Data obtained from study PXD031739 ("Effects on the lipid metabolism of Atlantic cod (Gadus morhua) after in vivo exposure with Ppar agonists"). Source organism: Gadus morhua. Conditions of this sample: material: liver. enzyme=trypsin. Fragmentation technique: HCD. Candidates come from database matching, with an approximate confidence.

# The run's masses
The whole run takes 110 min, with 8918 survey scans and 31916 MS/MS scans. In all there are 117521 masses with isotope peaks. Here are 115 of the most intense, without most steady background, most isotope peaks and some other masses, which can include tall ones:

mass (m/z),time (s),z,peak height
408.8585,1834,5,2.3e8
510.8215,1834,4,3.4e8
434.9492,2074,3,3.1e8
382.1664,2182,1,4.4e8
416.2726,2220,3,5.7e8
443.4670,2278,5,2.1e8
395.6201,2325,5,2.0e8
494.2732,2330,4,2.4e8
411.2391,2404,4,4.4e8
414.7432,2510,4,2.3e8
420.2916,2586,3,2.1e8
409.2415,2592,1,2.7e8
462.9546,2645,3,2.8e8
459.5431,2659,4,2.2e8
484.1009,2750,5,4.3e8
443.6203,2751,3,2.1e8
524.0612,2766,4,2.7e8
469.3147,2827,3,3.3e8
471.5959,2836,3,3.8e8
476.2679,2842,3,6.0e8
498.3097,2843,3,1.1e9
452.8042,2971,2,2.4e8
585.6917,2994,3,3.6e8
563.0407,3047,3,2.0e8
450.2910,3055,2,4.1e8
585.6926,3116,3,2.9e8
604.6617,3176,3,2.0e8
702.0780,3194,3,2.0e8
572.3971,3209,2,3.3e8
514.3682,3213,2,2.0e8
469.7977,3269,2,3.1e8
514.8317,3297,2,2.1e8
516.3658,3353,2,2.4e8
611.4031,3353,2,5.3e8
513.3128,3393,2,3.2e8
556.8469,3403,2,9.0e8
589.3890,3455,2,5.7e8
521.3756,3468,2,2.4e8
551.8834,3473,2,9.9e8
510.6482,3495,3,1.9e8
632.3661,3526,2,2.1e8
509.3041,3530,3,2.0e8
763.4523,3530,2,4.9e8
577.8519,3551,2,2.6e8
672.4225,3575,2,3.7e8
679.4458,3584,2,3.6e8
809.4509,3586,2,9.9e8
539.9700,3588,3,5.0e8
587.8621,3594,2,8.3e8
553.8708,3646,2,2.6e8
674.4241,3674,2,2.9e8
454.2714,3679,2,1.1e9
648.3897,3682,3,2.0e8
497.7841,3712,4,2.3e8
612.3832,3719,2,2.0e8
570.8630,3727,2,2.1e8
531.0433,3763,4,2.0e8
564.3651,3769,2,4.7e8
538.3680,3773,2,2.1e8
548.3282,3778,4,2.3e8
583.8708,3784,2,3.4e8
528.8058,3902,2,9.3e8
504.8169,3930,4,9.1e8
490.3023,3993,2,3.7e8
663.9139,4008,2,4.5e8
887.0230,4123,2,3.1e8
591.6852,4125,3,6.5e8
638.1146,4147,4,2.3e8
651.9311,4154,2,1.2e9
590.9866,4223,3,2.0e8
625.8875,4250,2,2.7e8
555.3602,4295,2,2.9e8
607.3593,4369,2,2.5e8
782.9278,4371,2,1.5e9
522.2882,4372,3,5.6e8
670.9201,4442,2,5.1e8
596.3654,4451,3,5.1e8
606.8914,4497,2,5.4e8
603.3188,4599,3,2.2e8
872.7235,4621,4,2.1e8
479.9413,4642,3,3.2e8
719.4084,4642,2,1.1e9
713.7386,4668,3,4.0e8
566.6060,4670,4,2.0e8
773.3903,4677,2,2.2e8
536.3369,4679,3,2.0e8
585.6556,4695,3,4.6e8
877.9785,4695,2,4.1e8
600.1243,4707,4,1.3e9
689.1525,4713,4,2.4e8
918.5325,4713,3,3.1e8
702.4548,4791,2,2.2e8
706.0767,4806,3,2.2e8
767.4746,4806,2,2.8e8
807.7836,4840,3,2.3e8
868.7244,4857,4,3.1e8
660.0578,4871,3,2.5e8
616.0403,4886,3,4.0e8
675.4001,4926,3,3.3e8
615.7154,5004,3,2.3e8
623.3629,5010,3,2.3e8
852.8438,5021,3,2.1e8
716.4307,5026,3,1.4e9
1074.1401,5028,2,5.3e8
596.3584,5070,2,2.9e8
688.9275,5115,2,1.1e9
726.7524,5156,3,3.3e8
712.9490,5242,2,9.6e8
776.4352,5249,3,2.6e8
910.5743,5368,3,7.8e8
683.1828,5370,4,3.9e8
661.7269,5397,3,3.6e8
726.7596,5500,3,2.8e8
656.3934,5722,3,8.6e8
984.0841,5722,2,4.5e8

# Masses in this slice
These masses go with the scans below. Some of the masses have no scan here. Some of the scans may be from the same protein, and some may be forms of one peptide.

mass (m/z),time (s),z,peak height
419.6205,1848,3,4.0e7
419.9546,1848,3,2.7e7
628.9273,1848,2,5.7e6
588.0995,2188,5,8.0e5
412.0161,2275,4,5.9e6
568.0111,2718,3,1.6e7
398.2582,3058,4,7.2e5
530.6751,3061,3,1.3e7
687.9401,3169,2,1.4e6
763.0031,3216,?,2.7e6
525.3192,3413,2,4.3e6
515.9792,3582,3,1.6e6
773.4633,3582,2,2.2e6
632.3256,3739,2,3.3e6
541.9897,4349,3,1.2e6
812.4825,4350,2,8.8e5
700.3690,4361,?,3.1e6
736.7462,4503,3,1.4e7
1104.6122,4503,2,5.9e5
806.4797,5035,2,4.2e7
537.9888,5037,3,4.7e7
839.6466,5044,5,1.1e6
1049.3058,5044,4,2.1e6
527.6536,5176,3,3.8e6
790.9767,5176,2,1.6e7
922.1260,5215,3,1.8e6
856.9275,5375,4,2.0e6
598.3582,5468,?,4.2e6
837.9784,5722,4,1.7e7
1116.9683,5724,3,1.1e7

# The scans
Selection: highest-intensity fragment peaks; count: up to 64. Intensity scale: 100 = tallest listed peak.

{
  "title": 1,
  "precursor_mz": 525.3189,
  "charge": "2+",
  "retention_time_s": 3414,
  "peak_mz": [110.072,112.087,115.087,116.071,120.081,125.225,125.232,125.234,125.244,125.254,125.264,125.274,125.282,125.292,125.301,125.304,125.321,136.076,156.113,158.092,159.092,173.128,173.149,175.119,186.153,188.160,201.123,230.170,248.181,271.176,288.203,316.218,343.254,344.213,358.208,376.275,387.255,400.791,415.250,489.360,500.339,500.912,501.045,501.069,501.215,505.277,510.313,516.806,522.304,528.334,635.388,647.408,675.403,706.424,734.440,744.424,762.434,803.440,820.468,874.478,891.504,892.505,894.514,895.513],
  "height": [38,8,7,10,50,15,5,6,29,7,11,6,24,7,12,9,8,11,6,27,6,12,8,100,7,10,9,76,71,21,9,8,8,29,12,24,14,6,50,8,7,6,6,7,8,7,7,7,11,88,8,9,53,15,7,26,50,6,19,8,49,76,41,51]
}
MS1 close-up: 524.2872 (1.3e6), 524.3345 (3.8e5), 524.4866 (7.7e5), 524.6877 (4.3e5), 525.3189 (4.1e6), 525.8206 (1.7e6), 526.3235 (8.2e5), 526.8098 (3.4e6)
Peaks accounted for: 175.119 y1; 288.203 y2; 522.304 y4; 635.388 y5; 706.424 y6; 344.213 b1; 415.250 b2; 528.334 b3; 675.403 b4; 762.434 b5; 158.092 y1-17; 271.176 y2-17; 358.208 y3-17; 505.277 y4-17; 744.424 b5-18; 316.218 a1; 387.255 a2; 500.339 a3; 647.408 a4; 734.440 a5; 516.806 p-17(2+); 173.128 internal SL-28; 201.123 internal SL; 112.087 immonium R-17; 120.081 immonium F; 230.170 whole tag
ID: (+229.16)-NALFSLR (99%)

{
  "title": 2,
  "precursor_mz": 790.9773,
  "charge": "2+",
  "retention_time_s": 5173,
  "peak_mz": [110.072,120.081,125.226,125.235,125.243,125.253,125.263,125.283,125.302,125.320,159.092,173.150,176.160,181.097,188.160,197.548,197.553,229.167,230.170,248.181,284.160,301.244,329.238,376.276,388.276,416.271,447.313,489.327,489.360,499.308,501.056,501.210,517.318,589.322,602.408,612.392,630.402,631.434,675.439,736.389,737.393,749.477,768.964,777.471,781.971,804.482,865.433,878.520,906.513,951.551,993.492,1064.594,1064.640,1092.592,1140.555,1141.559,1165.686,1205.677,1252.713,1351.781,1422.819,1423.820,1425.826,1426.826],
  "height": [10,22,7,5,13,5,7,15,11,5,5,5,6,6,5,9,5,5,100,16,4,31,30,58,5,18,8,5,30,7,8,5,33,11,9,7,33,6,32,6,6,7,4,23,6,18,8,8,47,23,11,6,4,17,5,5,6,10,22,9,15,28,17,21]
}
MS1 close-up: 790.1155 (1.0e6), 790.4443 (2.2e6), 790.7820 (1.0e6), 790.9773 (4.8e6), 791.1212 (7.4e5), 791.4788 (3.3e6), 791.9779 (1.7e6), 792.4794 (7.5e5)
Peaks accounted for: 376.276 y1; 489.360 y2; 675.439 y3; 804.482 y4; 951.551 y5; 1064.640 y6; 1165.686 y7; 1252.713 y8; 329.238 b1; 416.271 b2; 517.318 b3; 630.402 b4; 777.471 b5; 906.513 b6; 1092.592 b7; 1205.677 b8; 499.308 b3-18; 612.392 b4-18; 301.244 a1; 388.276 a2; 489.327 a3; 602.408 a4; 749.477 a5; 878.520 a6; 1064.594 a7; 781.971 p-18(2+); 120.081 immonium F; 159.092 immonium W; 230.170 whole tag
ID: (+229.16)-VSTLFEWLK(+229.16) (99%)

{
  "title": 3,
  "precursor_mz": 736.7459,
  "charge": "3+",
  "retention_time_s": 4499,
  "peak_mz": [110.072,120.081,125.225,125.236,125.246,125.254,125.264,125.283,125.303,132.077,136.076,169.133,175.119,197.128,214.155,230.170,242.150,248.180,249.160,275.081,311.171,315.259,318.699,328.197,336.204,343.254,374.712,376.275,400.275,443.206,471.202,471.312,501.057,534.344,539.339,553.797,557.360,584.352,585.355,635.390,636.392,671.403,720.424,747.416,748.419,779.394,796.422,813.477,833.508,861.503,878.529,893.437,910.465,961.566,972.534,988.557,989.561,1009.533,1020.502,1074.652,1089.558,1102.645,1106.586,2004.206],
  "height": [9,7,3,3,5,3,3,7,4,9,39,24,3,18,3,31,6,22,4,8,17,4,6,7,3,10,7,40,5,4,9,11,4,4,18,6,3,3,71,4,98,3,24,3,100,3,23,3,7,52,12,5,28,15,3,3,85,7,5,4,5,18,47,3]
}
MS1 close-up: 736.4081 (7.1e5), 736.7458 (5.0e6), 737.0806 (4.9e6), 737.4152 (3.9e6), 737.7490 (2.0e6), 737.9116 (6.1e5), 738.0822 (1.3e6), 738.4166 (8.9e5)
Peaks accounted for: 376.275 y1; 539.339 y2; 636.392 y3; 318.699 y3(2+); 796.422 y4; 910.465 y5; 1009.533 y6; 1106.586 y7; 553.797 y7(2+); 343.254 b1; 400.275 b2; 471.312 b3; 585.355 b4; 748.419 b5; 861.503 b6; 989.561 b7; 1102.645 b8; 779.394 y4-17; 893.437 y5-17; 1089.558 y7-17; 972.534 b7-17; 315.259 a1; 557.360 a4; 720.424 a5; 833.508 a6; 961.566 a7; 1074.652 a8; 169.133 internal PV-28; 197.128 internal PV; 214.155 internal LQ-28; 242.150 internal LQ; 275.081 internal NC(+57.02); 311.171 internal PVN; 471.202 internal PVNC(+57.02); 136.076 immonium Y; 230.170 whole tag
ID: (+229.16)-LGANYLQIPVNC(+57.02)PYK(+229.16) (99%)

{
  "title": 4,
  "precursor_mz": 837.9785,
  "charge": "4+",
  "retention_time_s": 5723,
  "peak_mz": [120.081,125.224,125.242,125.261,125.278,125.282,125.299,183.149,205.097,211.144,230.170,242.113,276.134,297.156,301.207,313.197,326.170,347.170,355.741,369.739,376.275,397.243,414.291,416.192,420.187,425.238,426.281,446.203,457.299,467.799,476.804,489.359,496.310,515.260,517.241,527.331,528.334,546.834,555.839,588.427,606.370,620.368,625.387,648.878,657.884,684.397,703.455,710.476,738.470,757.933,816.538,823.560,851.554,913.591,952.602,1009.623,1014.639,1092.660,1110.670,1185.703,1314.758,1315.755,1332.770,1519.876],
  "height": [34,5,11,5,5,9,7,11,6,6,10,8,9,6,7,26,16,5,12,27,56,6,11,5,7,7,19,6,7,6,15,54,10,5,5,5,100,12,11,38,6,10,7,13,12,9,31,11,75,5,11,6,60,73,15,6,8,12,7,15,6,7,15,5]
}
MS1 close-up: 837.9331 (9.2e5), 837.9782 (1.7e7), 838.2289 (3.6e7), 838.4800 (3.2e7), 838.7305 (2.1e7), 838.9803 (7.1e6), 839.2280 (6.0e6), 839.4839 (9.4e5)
Peaks accounted for: 376.275 y1; 489.359 y2; 588.427 y3; 703.455 y4; 816.538 y5; 913.591 y6; 457.299 y6(2+); 1014.639 y7; 1185.703 y9; 1332.770 y10; 301.207 b1; 414.291 b2; 528.334 b3; 625.387 b4; 738.470 b5; 851.554 b6; 952.602 b7; 1009.623 b8; 1110.670 b9; 1314.758 b11; 555.839 y8-18(2+); 1315.755 y10-17; 657.884 y10-18(2+); 1092.660 b9-18; 710.476 a5; 823.560 a6; 183.149 internal PL-28; 205.097 internal FG; 211.144 internal PL; 276.134 internal FGA; 326.170 internal PLD; 347.170 internal GAFA; 420.187 internal FGNT; 425.238 internal PLDV; 120.081 immonium F; 230.170 whole tag
ID: (+229.16)-AINPLITGTFGAFAGAVSVFGNTPLDVIK(+229.16) (99%)

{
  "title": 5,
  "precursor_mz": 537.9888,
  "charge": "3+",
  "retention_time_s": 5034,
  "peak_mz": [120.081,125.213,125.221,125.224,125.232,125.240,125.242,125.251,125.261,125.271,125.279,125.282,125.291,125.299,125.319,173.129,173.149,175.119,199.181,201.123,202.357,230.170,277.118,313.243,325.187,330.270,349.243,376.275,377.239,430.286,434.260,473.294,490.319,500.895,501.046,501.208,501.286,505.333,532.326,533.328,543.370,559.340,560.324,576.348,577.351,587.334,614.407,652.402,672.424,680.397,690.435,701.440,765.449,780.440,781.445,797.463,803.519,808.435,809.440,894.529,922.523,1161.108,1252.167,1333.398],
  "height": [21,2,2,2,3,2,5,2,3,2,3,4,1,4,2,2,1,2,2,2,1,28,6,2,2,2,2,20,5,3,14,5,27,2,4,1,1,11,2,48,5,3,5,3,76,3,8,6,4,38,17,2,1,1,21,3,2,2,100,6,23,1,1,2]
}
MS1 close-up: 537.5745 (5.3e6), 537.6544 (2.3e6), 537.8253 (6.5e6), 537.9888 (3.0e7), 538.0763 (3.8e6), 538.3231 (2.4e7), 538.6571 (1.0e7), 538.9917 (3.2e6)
Peaks accounted for: 376.275 y1; 490.319 y2; 577.351 y3; 690.435 y4; 803.519 y5; 377.239 b1; 434.260 b2; 533.328 b3; 680.397 b4; 809.440 b5; 922.523 b6; 473.294 y2-17; 559.340 y3-18; 560.324 y3-17; 672.424 y4-18; 349.243 a1; 505.333 a3; 652.402 a4; 781.445 a5; 894.529 a6; 173.129 internal LS-28; 201.123 internal LS; 277.118 internal FE; 120.081 immonium F; 230.170 whole tag
ID: (+229.16)-FGVFELLSNK(+229.16) (99%)

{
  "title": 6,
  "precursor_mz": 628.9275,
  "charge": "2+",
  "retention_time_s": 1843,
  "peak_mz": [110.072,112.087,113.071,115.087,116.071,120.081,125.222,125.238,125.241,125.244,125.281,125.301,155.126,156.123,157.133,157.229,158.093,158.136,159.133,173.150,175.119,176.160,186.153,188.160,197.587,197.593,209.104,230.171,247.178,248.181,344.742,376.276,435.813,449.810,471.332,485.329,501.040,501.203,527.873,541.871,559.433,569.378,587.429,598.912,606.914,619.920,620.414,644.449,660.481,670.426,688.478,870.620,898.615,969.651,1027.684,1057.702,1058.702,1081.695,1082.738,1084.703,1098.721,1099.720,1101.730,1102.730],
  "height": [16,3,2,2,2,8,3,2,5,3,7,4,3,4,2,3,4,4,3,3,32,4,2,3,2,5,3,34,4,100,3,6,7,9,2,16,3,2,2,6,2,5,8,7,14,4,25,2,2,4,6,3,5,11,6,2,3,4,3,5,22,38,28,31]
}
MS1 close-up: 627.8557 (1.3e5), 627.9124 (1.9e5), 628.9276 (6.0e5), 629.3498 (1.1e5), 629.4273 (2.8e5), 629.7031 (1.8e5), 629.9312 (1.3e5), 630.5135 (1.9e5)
Peaks accounted for: 175.119 y1; 569.378 y5; 670.426 y6; 587.429 b1; 688.478 b2; 898.615 b4; 449.810 b4(2+); 969.651 b5; 485.329 b5(2+); 1082.738 b6; 541.871 b6(2+); 158.093 y1-17; 559.433 a1; 660.481 a2; 870.620 a4; 619.920 p-18(2+); 620.414 p-17(2+); 112.087 immonium R-17; 230.171 whole tag
ID: (+229.16)-K(+229.16)TPIAIR (95%)

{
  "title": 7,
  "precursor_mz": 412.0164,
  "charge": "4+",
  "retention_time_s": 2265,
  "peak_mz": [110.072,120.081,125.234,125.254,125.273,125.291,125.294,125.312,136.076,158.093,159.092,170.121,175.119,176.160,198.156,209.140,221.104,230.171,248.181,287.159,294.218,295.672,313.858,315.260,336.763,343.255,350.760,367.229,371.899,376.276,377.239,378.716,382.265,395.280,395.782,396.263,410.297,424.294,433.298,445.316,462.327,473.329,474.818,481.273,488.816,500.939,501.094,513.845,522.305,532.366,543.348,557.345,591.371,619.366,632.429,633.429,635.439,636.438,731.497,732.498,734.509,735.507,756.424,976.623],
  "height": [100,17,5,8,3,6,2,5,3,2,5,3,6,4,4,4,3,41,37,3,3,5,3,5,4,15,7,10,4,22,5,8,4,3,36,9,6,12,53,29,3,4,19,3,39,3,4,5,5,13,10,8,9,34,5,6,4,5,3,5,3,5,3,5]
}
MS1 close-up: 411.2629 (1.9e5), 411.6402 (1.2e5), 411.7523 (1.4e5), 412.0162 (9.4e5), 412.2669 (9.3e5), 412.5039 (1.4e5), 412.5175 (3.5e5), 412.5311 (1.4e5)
Peaks accounted for: 376.276 y1; 395.782 y3(2+); 445.316 y4(2+); 513.845 y5(2+); 343.255 b1; 619.366 b3; 756.424 b4; 378.716 b4(2+); 315.260 a1; 462.327 a2; 591.371 a3; 110.072 immonium H; 120.081 immonium F; 230.171 whole tag
ID: (+229.16)-LFEHVGK(+229.16)K(+229.16) (75%); or something unlisted (25%)

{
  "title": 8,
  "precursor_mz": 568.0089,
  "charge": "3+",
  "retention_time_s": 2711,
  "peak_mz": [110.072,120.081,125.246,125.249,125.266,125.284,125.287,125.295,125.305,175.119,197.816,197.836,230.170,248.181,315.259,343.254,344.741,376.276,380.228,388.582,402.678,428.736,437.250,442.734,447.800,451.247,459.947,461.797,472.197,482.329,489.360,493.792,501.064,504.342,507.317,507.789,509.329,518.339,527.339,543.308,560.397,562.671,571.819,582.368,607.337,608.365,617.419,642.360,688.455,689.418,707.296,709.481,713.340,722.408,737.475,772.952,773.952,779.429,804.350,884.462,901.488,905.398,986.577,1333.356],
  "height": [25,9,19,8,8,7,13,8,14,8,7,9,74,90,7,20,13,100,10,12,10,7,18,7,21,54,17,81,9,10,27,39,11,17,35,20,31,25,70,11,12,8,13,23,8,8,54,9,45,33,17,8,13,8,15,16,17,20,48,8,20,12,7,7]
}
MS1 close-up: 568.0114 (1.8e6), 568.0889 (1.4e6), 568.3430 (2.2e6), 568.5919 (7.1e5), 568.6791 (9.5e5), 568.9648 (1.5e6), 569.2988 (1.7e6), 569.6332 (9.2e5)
Peaks accounted for: 376.276 y1; 489.360 y2; 560.397 y3; 617.419 y4; 688.455 y5; 901.488 b5; 451.247 b5(2+); 507.789 b6(2+); 543.308 b7(2+); 571.819 b8(2+); 607.337 b9(2+); 482.329 b2-17; 642.360 b3-17; 884.462 b5-17; 442.734 b5-17(2+); 230.170 whole tag
ID: (+229.16)-RLC(+57.02)QNLAGALK(+229.16) (98%)

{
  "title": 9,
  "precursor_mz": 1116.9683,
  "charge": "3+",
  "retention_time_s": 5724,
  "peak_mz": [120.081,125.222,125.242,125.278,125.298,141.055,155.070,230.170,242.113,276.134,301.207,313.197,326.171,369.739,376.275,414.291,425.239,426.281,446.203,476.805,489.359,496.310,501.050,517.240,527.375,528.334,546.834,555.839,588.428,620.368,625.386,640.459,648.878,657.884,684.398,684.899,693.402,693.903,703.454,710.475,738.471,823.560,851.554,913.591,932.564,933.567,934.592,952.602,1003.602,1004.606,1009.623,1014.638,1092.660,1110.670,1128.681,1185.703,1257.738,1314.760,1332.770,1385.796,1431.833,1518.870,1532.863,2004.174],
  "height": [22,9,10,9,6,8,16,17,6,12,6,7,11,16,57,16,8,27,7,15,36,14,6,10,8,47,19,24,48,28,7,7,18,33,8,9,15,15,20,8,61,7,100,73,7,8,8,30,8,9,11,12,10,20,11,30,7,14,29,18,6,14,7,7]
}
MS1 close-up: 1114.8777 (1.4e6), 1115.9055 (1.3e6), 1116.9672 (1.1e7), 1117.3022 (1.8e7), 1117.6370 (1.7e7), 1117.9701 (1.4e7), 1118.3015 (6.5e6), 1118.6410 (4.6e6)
The same neutral mass as scan 4, in a different charge state and at about the same time. The peaks in common include scan 4's y1, y2, y3, y4, y6, y7, y9 and y10.
Peaks accounted for: 376.275 y1; 489.359 y2; 588.428 y3; 703.454 y4; 913.591 y6; 1014.638 y7; 1128.681 y8; 1185.703 y9; 1332.770 y10; 1431.833 y11; 1518.870 y12; 301.207 b1; 414.291 b2; 528.334 b3; 625.386 b4; 738.471 b5; 851.554 b6; 952.602 b7; 1009.623 b8; 1110.670 b9; 1257.738 b10; 1314.760 b11; 1385.796 b12; 1532.863 b13; 555.839 y8-18(2+); 657.884 y10-18(2+); 934.592 b7-18; 1092.660 b9-18; 710.475 a5; 823.560 a6; 276.134 internal FGA; 326.171 internal PLD; 425.239 internal PLDV; 120.081 immonium F; 230.170 whole tag
ID: (+229.16)-AINPLITGTFGAFAGAVSVFGNTPLDVIK(+229.16) (99%)

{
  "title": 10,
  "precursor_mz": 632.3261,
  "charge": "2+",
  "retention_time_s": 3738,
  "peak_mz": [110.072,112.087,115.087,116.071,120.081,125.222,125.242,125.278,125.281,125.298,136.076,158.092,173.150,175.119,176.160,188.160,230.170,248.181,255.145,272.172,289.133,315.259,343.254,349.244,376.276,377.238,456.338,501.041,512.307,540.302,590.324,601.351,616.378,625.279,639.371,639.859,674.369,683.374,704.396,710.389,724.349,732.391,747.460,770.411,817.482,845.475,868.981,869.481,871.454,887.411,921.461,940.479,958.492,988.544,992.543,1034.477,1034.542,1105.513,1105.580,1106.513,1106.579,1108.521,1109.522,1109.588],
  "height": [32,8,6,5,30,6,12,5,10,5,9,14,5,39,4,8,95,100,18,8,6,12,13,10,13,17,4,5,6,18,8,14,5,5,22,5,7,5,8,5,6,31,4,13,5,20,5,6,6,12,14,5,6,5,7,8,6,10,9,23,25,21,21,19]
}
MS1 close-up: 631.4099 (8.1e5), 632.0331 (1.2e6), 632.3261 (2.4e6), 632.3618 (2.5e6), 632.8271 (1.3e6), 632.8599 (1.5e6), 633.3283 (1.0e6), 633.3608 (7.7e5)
Peaks accounted for: 175.119 y1; 625.279 y5; 724.349 y6; 887.411 y7; 377.238 b1; 540.302 b2; 639.371 b3; 770.411 b4; 871.454 b5; 958.492 b6; 158.092 y1-17; 289.133 y2-17; 940.479 b6-18; 349.244 a1; 512.307 a2; 112.087 immonium R-17; 120.081 immonium F; 136.076 immonium Y; 230.170 whole tag
ID: (+229.16)-FYVMTSMR (99%)

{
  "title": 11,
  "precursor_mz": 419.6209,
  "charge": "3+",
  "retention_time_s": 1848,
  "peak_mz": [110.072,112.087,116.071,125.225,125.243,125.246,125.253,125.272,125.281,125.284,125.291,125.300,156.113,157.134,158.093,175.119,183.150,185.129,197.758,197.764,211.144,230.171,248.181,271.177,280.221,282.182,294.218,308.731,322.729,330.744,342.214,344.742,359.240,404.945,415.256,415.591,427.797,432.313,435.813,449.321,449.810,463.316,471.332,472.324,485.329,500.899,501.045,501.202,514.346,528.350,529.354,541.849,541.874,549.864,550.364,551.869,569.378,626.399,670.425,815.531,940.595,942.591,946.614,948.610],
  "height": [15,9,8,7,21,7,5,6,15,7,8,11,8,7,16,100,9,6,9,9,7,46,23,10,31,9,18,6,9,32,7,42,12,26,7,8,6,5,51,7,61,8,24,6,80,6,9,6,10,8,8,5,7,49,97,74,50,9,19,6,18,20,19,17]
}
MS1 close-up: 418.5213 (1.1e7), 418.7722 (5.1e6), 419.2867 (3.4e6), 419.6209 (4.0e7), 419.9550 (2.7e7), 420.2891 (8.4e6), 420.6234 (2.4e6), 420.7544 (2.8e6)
The same neutral mass as scan 6, in a different charge state and at about the same time. Shared peaks include that scan's b4(2+), b5(2+), b6(2+), y1, y5 and y6.
Peaks accounted for: 175.119 y1; 359.240 y3; 472.324 y4; 569.378 y5; 670.425 y6; 294.218 b1(2+); 344.742 b2(2+); 449.810 b4(2+); 485.329 b5(2+); 541.874 b6(2+); 158.093 y1-17; 271.177 y2-17; 342.214 y3-17; 282.182 internal PIA; 112.087 immonium R-17; 230.171 whole tag
ID: (+229.16)-K(+229.16)TPIAIR (99%)

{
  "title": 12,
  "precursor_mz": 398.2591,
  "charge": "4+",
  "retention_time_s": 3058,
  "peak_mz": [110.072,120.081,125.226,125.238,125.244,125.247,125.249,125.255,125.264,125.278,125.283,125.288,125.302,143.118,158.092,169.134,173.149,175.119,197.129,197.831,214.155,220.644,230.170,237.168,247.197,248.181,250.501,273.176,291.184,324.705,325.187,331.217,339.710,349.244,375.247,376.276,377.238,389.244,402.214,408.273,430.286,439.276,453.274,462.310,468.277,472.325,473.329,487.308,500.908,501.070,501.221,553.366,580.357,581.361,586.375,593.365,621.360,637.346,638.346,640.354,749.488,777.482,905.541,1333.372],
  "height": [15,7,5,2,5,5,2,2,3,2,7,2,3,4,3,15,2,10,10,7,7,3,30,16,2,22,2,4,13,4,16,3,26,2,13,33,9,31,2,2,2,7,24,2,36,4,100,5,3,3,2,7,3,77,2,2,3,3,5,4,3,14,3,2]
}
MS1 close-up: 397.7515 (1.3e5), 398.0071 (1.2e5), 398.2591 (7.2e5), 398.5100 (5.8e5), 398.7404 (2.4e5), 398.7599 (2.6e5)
Peaks accounted for: 376.276 y1; 473.329 y2; 237.168 y2(2+); 331.217 b1; 468.277 b2; 581.361 b3; 291.184 b3(2+); 339.710 b4(2+); 777.482 b5; 389.244 b5(2+); 905.541 b6; 453.274 b6(2+); 553.366 a3; 749.488 a5; 169.134 internal PV-28; 197.129 internal PV; 325.187 internal PVQ; 110.072 immonium H; 230.170 whole tag
ID: (+229.16)-THLPVQLVPK(+229.16) (99%)

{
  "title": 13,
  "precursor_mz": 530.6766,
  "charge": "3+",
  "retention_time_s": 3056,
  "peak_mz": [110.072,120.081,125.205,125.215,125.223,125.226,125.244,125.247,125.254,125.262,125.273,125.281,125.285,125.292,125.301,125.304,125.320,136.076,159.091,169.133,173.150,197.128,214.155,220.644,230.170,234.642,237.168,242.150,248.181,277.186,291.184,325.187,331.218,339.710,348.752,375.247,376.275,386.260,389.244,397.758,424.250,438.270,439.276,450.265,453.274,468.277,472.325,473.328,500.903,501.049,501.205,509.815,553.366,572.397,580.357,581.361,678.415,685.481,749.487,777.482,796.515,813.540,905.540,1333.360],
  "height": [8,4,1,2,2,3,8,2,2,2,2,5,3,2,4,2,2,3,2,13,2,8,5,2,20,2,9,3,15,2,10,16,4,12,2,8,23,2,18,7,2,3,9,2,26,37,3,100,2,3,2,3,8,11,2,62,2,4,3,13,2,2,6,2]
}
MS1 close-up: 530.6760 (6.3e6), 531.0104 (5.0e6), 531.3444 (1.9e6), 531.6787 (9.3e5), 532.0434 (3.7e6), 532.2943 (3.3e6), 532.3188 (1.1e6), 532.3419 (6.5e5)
The same neutral mass as scan 12, in a different charge state and at about the same time. The peaks in common include scan 12's b4(2+), b5, b5(2+), b6, b6(2+), y1, y2 and y2(2+).
Peaks accounted for: 376.275 y1; 473.328 y2; 237.168 y2(2+); 572.397 y3; 685.481 y4; 813.540 y5; 331.218 b1; 468.277 b2; 234.642 b2(2+); 581.361 b3; 291.184 b3(2+); 678.415 b4; 339.710 b4(2+); 777.482 b5; 389.244 b5(2+); 905.540 b6; 453.274 b6(2+); 509.815 b7(2+); 796.515 y5-17; 450.265 b2-18; 553.366 a3; 749.487 a5; 169.133 internal PV-28; 197.128 internal PV; 214.155 internal QL-28; 242.150 internal QL; 325.187 internal PVQ; 438.270 internal LPVQ; 110.072 immonium H; 230.170 whole tag
ID: (+229.16)-THLPVQLVPK(+229.16) (99%)

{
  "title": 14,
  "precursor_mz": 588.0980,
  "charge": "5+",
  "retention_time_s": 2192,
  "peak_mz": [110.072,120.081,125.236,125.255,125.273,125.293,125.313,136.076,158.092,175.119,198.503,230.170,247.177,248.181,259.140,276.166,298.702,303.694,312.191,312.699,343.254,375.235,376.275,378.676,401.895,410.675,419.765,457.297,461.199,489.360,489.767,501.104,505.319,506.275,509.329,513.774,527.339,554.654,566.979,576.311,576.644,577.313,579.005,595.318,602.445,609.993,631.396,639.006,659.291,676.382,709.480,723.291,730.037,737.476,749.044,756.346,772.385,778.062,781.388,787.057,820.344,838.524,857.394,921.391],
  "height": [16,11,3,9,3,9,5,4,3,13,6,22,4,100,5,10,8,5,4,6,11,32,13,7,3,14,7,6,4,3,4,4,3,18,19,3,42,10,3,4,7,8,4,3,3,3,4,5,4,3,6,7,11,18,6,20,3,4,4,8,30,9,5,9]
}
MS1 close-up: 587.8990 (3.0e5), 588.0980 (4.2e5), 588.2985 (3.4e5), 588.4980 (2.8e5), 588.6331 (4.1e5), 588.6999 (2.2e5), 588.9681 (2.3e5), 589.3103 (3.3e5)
Peaks accounted for: -
ID: unidentified

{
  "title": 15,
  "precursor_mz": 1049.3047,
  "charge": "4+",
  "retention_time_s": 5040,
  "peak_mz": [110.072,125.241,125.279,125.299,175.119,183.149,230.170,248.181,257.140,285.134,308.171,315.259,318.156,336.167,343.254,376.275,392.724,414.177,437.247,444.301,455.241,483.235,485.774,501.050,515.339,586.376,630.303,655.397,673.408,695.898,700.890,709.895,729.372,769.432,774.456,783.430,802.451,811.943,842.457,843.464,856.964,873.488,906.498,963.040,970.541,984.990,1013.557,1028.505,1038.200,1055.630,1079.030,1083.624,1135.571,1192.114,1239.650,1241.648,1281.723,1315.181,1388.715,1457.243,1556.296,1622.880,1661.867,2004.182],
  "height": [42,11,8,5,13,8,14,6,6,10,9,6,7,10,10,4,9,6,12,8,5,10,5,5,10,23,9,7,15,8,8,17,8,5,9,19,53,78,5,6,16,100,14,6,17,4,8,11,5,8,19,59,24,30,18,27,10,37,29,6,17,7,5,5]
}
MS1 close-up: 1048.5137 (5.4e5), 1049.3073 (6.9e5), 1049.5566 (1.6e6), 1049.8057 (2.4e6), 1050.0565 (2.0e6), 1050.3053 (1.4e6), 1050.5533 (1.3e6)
Peaks accounted for: 175.119 y1; 1013.557 y9; 1239.650 y11; 1622.880 y15; 811.943 y15(2+); 984.990 y18(2+); 1028.505 y19(2+); 1079.030 y20(2+); 1135.571 y21(2+); 1192.114 y22(2+); 1241.648 y23(2+); 1388.715 y25(2+); 1457.243 y26(2+); 1556.296 y28(2+); 343.254 b1; 444.301 b2; 515.339 b3; 586.376 b4; 673.408 b5; 802.451 b6; 873.488 b7; 970.541 b8; 1083.624 b9; 1281.723 b11; 709.895 b12(2+); 783.430 b13(2+); 856.964 b14(2+); 906.498 b15(2+); 963.040 b16(2+); 1315.181 b23(2+); 655.397 b5-18; 700.890 b12-18(2+); 315.259 a1; 774.456 a6; 1055.630 a9; 257.140 internal HF-28; 285.134 internal HF; 318.156 internal PTH-18; 336.167 internal PTH; 483.235 internal PTHF; 630.303 internal PTHFF; 729.372 internal PTHFFV; 110.072 immonium H; 230.170 whole tag
ID: (+229.16)-ITAASEAPIPTHFFVILTSC(+57.02)ADGGLRPELC(+57.02)AGPLQVR (99%)

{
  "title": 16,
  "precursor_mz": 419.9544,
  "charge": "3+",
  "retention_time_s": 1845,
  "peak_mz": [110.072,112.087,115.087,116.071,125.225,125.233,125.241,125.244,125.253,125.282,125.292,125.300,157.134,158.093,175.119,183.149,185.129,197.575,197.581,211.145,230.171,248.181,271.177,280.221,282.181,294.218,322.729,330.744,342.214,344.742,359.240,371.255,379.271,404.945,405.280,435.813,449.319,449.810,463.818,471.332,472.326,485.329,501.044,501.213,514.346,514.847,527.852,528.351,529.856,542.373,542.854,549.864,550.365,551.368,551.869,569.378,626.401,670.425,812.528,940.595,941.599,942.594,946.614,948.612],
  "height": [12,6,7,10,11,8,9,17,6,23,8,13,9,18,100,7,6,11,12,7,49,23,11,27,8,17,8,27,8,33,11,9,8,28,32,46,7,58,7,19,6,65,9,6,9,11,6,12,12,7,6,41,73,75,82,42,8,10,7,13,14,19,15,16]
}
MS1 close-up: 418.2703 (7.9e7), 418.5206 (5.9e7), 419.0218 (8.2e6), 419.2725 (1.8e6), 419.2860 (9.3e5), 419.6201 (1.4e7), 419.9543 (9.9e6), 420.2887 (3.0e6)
Peaks accounted for: 175.119 y1; 359.240 y3; 472.326 y4; 569.378 y5; 670.425 y6; 294.218 b1(2+); 344.742 b2(2+); 449.810 b4(2+); 485.329 b5(2+); 158.093 y1-17; 271.177 y2-17; 342.214 y3-17; 282.181 internal PIA; 112.087 immonium R-17; 230.171 whole tag
ID: (+229.16)-K(+229.16)TPIAIR at M+1 (99%)

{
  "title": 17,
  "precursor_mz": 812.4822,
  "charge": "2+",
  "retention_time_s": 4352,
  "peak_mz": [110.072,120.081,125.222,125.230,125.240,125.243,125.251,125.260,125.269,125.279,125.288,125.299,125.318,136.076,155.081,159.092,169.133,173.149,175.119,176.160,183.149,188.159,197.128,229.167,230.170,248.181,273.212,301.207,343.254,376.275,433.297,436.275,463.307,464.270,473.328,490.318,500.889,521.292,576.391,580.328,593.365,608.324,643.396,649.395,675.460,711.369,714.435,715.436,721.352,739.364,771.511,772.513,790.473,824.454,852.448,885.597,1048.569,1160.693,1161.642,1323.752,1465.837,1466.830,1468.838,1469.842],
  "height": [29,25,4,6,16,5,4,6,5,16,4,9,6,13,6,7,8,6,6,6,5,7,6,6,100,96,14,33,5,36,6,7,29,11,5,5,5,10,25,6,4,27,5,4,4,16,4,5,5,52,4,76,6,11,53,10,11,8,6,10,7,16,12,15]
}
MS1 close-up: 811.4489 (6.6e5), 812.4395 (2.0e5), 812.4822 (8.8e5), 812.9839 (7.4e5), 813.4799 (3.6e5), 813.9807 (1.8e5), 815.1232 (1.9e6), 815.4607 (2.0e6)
Peaks accounted for: 376.275 y1; 463.307 y2; 576.391 y3; 675.460 y4; 772.513 y5; 885.597 y6; 1160.693 y9; 1323.752 y10; 301.207 b1; 464.270 b2; 521.292 b3; 608.324 b4; 739.364 b5; 852.448 b6; 1048.569 b8; 1161.642 b9; 721.352 b5-18; 273.212 a1; 436.275 a2; 580.328 a4; 711.369 a5; 824.454 a6; 169.133 internal PV-28; 197.128 internal PV; 136.076 immonium Y; 230.170 whole tag
ID: (+229.16)-AYGSMLPVLSK(+229.16) (99%)

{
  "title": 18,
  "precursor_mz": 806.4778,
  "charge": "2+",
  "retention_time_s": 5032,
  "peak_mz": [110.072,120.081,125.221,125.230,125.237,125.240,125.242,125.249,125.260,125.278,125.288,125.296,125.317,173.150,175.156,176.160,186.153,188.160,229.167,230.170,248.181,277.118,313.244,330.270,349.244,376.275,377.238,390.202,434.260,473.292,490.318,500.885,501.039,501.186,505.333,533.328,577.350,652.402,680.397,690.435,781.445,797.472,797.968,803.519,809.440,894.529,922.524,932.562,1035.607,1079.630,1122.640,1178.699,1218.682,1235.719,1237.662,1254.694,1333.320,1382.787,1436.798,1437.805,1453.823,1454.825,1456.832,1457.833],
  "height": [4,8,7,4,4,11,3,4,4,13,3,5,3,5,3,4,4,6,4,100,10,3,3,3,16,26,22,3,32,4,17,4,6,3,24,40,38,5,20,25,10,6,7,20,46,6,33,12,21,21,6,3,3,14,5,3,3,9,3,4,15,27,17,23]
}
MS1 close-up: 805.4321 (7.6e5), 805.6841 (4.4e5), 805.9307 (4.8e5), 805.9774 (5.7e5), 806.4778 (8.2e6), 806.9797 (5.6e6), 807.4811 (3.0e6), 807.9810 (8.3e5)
Same neutral mass as scan 5, at another charge and at about the same time. The peaks in common include that scan's b4, b5, b6, y1, y2, y3, y4 and y5.
Peaks accounted for: 376.275 y1; 490.318 y2; 577.350 y3; 690.435 y4; 803.519 y5; 932.562 y6; 1079.630 y7; 1178.699 y8; 1235.719 y9; 377.238 b1; 434.260 b2; 533.328 b3; 680.397 b4; 809.440 b5; 922.524 b6; 1035.607 b7; 1122.640 b8; 473.292 y2-17; 1218.682 b9-18; 349.244 a1; 505.333 a3; 652.402 a4; 781.445 a5; 894.529 a6; 797.472 p-18(2+); 797.968 p-17(2+); 277.118 internal FE; 390.202 internal FEL; 120.081 immonium F; 230.170 whole tag
ID: (+229.16)-FGVFELLSNK(+229.16) (99%)

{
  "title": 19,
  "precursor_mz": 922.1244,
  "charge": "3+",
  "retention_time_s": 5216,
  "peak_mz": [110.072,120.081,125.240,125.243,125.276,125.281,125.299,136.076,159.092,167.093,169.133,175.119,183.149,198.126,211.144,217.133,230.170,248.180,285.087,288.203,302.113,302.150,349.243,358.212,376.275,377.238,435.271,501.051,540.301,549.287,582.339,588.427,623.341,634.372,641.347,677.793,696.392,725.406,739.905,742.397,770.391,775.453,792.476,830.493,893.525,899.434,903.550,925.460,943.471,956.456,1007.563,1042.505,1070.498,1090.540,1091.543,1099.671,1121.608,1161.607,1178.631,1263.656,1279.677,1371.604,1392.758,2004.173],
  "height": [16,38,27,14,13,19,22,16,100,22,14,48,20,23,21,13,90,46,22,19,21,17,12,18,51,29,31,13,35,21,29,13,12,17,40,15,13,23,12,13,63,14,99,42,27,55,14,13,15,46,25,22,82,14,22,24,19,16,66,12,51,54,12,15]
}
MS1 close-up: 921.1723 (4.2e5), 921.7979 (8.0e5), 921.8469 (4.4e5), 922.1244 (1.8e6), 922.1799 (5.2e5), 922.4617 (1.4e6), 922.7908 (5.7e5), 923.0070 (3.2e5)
Peaks accounted for: 175.119 y1; 288.203 y2; 435.271 y3; 582.339 y4; 792.476 y6; 893.525 y7; 1007.563 y8; 1121.608 y9; 1178.631 y10; 1279.677 y11; 1392.758 y12; 377.238 b1; 540.301 b2; 641.347 b3; 770.391 b4; 899.434 b5; 956.456 b6; 1070.498 b7; 1371.604 b9; 775.453 y6-17; 1161.607 y10-17; 623.341 b3-18; 349.243 a1; 742.397 a4; 1042.505 a7; 183.149 internal PI-28; 211.144 internal PI; 302.113 internal WD; 358.212 internal PIF; 120.081 immonium F; 136.076 immonium Y; 159.092 immonium W; 230.170 whole tag
ID: (+229.16)-FYTEEGNWDLTGNNTPIFFIR at M+1 (99%)

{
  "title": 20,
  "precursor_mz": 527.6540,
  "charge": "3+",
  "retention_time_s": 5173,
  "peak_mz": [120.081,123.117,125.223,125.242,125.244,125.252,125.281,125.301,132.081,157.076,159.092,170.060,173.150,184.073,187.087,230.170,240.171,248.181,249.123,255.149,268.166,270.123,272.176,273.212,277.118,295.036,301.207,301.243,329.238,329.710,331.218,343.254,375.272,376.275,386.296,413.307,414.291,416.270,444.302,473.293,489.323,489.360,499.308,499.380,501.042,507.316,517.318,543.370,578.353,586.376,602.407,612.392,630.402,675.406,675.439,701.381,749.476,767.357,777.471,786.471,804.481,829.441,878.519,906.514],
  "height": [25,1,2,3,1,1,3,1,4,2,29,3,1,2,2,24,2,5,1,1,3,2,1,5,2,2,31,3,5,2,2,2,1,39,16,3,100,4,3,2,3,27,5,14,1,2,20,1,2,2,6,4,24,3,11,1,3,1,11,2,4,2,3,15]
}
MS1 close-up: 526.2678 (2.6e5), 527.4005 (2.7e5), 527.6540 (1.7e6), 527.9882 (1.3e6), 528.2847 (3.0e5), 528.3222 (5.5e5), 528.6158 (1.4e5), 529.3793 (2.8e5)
The same neutral mass as scan 2, at another charge and at about the same time. Recurring here: scan 2's b3, b4, b5, b6, y1, y2, y3 and y4.
Peaks accounted for: 376.275 y1; 489.360 y2; 675.439 y3; 804.481 y4; 329.238 b1; 416.270 b2; 517.318 b3; 630.402 b4; 777.471 b5; 906.514 b6; 329.710 y3-17(2+); 786.471 y4-18; 499.308 b3-18; 612.392 b4-18; 301.243 a1; 489.323 a3; 602.407 a4; 749.476 a5; 878.519 a6; 249.123 internal FE-28; 277.118 internal FE; 120.081 immonium F; 159.092 immonium W; 230.170 whole tag
ID: (+229.16)-VSTLFEWLK(+229.16) (99%)

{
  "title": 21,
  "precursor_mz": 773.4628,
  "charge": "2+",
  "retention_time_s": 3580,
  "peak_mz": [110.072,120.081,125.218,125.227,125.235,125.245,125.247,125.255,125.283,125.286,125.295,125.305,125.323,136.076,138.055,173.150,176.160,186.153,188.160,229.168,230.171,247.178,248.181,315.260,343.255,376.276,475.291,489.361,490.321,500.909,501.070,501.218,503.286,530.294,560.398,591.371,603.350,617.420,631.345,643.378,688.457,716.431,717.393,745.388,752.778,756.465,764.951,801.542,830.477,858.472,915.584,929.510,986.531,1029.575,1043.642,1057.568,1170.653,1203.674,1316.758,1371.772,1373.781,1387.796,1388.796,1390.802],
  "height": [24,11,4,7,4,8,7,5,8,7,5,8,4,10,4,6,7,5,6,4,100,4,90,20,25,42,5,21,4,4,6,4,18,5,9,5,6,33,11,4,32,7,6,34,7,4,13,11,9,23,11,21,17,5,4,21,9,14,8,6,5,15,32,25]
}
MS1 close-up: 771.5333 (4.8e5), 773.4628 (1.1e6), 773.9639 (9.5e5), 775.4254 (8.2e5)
Relative to scan 8, this peptide measures about 156.09 Da lighter. Shared peaks include that scan's y1, y2, y3, y4 and y5. Moved by the same mass: that scan's b5 to 745.388 (b4 here).
Peaks accounted for: 376.276 y1; 489.361 y2; 560.398 y3; 617.420 y4; 688.457 y5; 801.542 y6; 915.584 y7; 1043.642 y8; 1203.674 y9; 343.255 b1; 503.286 b2; 631.345 b3; 745.388 b4; 858.472 b5; 929.510 b6; 986.531 b7; 1057.568 b8; 1170.653 b9; 315.260 a1; 475.291 a2; 603.350 a3; 717.393 a4; 830.477 a5; 1029.575 a8; 764.951 p-17(2+); 230.171 whole tag
ID: (+229.16)-LC(+57.02)QNLAGALK(+229.16) (99%)

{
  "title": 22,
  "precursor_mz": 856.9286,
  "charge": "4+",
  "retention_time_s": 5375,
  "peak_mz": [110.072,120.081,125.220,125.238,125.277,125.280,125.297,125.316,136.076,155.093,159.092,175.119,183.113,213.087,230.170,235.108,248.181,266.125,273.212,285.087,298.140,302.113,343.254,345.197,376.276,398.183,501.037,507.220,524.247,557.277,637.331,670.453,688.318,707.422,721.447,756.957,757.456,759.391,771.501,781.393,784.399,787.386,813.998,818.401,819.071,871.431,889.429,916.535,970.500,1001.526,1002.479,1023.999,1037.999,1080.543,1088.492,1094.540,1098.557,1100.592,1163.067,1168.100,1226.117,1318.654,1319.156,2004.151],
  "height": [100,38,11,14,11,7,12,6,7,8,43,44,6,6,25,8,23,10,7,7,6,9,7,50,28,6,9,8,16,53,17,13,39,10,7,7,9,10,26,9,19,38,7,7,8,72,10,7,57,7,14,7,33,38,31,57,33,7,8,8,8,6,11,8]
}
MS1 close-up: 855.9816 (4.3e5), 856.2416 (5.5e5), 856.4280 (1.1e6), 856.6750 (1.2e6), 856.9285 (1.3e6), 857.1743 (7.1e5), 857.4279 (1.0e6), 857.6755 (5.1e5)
Peaks accounted for: 175.119 y1; 524.247 y4; 637.331 y5; 784.399 y6; 871.431 y7; 970.500 y8; 1098.557 y9; 1001.526 y17(2+); 1168.100 y19(2+); 1318.654 y21(2+); 345.197 b1; 557.277 b3; 688.318 b4; 787.386 b5; 1088.492 b7; 889.429 b12(2+); 1002.479 b14(2+); 1037.999 b15(2+); 1094.540 b16(2+); 1163.067 b17(2+); 818.401 b18(3+); 507.220 y4-17; 1080.543 y9-18; 759.391 a5; 213.087 internal PD; 235.108 internal SF; 266.125 internal HQ; 298.140 internal PEA; 302.113 internal WD; 110.072 immonium H; 120.081 immonium F; 159.092 immonium W; 230.170 whole tag; 1319.156 y21(2+) M+1
ID: (+229.16)-DPDMVWDFWSLRPEALHQVSFLFSDR at M+2 (99%)

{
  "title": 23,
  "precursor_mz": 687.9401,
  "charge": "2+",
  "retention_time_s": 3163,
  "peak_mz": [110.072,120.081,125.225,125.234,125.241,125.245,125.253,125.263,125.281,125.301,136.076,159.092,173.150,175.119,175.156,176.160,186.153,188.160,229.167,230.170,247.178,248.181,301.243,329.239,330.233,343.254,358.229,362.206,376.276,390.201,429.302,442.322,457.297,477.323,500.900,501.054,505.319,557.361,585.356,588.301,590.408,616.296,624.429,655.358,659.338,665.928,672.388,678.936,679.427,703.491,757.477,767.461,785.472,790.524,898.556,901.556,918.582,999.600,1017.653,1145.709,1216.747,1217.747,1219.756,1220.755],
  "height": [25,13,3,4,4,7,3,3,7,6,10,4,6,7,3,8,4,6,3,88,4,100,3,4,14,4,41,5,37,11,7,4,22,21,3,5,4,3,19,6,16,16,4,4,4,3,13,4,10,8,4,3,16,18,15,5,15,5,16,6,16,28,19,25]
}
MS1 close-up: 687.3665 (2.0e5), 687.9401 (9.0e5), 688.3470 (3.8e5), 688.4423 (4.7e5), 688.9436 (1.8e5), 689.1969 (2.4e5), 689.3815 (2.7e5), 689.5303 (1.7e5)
Peaks accounted for: 376.276 y1; 477.323 y2; 590.408 y3; 703.491 y4; 790.524 y5; 918.582 y6; 1017.653 y7; 358.229 b1; 457.297 b2; 585.356 b3; 672.388 b4; 785.472 b5; 898.556 b6; 999.600 b7; 901.556 y6-17; 655.358 b4-17; 767.461 b5-18; 330.233 a1; 429.302 a2; 557.361 a3; 757.477 a5; 678.936 p-18(2+); 679.427 p-17(2+); 230.170 whole tag
ID: (+229.16)-QVQSLLTK(+229.16) (99%)

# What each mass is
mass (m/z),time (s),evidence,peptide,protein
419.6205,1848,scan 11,(+229.16)-K(+229.16)TPIAIR,cat
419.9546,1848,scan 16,(+229.16)-K(+229.16)TPIAIR at M+1,cat
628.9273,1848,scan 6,(+229.16)-K(+229.16)TPIAIR,cat
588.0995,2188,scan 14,no label,-
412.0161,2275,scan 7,(+229.16)-LFEHVGK(+229.16)K(+229.16) (uncertain),"cat, if the peptide is right"
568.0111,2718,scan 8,(+229.16)-RLC(+57.02)QNLAGALK(+229.16),cat
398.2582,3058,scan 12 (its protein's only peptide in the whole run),(+229.16)-THLPVQLVPK(+229.16),Sulfotransferase (A0A8C4ZZ11) (rests on one peptide)
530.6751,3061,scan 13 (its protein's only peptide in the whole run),(+229.16)-THLPVQLVPK(+229.16),Sulfotransferase (A0A8C4ZZ11) (rests on one peptide)
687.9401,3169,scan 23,(+229.16)-QVQSLLTK(+229.16),cat
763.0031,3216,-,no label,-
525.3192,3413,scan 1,(+229.16)-NALFSLR,Ectonucleotide pyrophosphatase/phosphodiesterase 1 (A0A8C5AYI3)
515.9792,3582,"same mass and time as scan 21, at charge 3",(+229.16)-LC(+57.02)QNLAGALK(+229.16),cat
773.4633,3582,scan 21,(+229.16)-LC(+57.02)QNLAGALK(+229.16),cat
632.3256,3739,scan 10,(+229.16)-FYVMTSMR,"Tricarboxylate transport protein, mitochondrial (A0A8C5AWZ5)"
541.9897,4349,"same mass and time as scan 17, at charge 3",(+229.16)-AYGSMLPVLSK(+229.16),Ectonucleotide pyrophosphatase/phosphodiesterase 1 (A0A8C5AYI3)
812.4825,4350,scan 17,(+229.16)-AYGSMLPVLSK(+229.16),Ectonucleotide pyrophosphatase/phosphodiesterase 1 (A0A8C5AYI3)
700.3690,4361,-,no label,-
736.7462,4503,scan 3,(+229.16)-LGANYLQIPVNC(+57.02)PYK(+229.16),cat
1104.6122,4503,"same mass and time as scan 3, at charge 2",(+229.16)-LGANYLQIPVNC(+57.02)PYK(+229.16),cat
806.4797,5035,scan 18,(+229.16)-FGVFELLSNK(+229.16),"Tricarboxylate transport protein, mitochondrial (A0A8C5AWZ5)"
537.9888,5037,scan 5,(+229.16)-FGVFELLSNK(+229.16),"Tricarboxylate transport protein, mitochondrial (A0A8C5AWZ5)"
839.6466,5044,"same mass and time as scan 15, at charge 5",(+229.16)-ITAASEAPIPTHFFVILTSC(+57.02)ADGGLRPELC(+57.02)AGPLQVR,Ectonucleotide pyrophosphatase/phosphodiesterase 1 (A0A8C5AYI3)
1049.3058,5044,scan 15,(+229.16)-ITAASEAPIPTHFFVILTSC(+57.02)ADGGLRPELC(+57.02)AGPLQVR,Ectonucleotide pyrophosphatase/phosphodiesterase 1 (A0A8C5AYI3)
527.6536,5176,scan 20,(+229.16)-VSTLFEWLK(+229.16),Ectonucleotide pyrophosphatase/phosphodiesterase 1 (A0A8C5AYI3)
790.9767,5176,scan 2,(+229.16)-VSTLFEWLK(+229.16),Ectonucleotide pyrophosphatase/phosphodiesterase 1 (A0A8C5AYI3)
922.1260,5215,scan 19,(+229.16)-FYTEEGNWDLTGNNTPIFFIR at M+1,cat
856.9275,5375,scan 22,(+229.16)-DPDMVWDFWSLRPEALHQVSFLFSDR at M+2,cat
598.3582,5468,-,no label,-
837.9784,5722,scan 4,(+229.16)-AINPLITGTFGAFAGAVSVFGNTPLDVIK(+229.16),"Tricarboxylate transport protein, mitochondrial (A0A8C5AWZ5)"
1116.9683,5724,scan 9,(+229.16)-AINPLITGTFGAFAGAVSVFGNTPLDVIK(+229.16),"Tricarboxylate transport protein, mitochondrial (A0A8C5AWZ5)"

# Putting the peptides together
- Scans 1, 2, 15, 17 and 20: 4 peptides of Ectonucleotide pyrophosphatase/phosphodiesterase 1 (A0A8C5AYI3). These scans cover residues 157-167, 215-221, 249-257 and 713-749 of its 819 residues.
- Scans 3, 6, 8, 11, 16, 19, 21, 22 and 23: 7 peptides of Catalase (cat, A0A8C5APJ4). These scans cover residues 106-112, 136-156, 178-203, 366-380, 458-468 and 492-499 of its 590 residues. Scan 7 may belong here too.
- Scans 4, 5, 9, 10 and 18: 3 peptides of Tricarboxylate transport protein, mitochondrial (A0A8C5AWZ5). These scans cover residues 125-134, 222-229 and 240-268 of its 334 residues.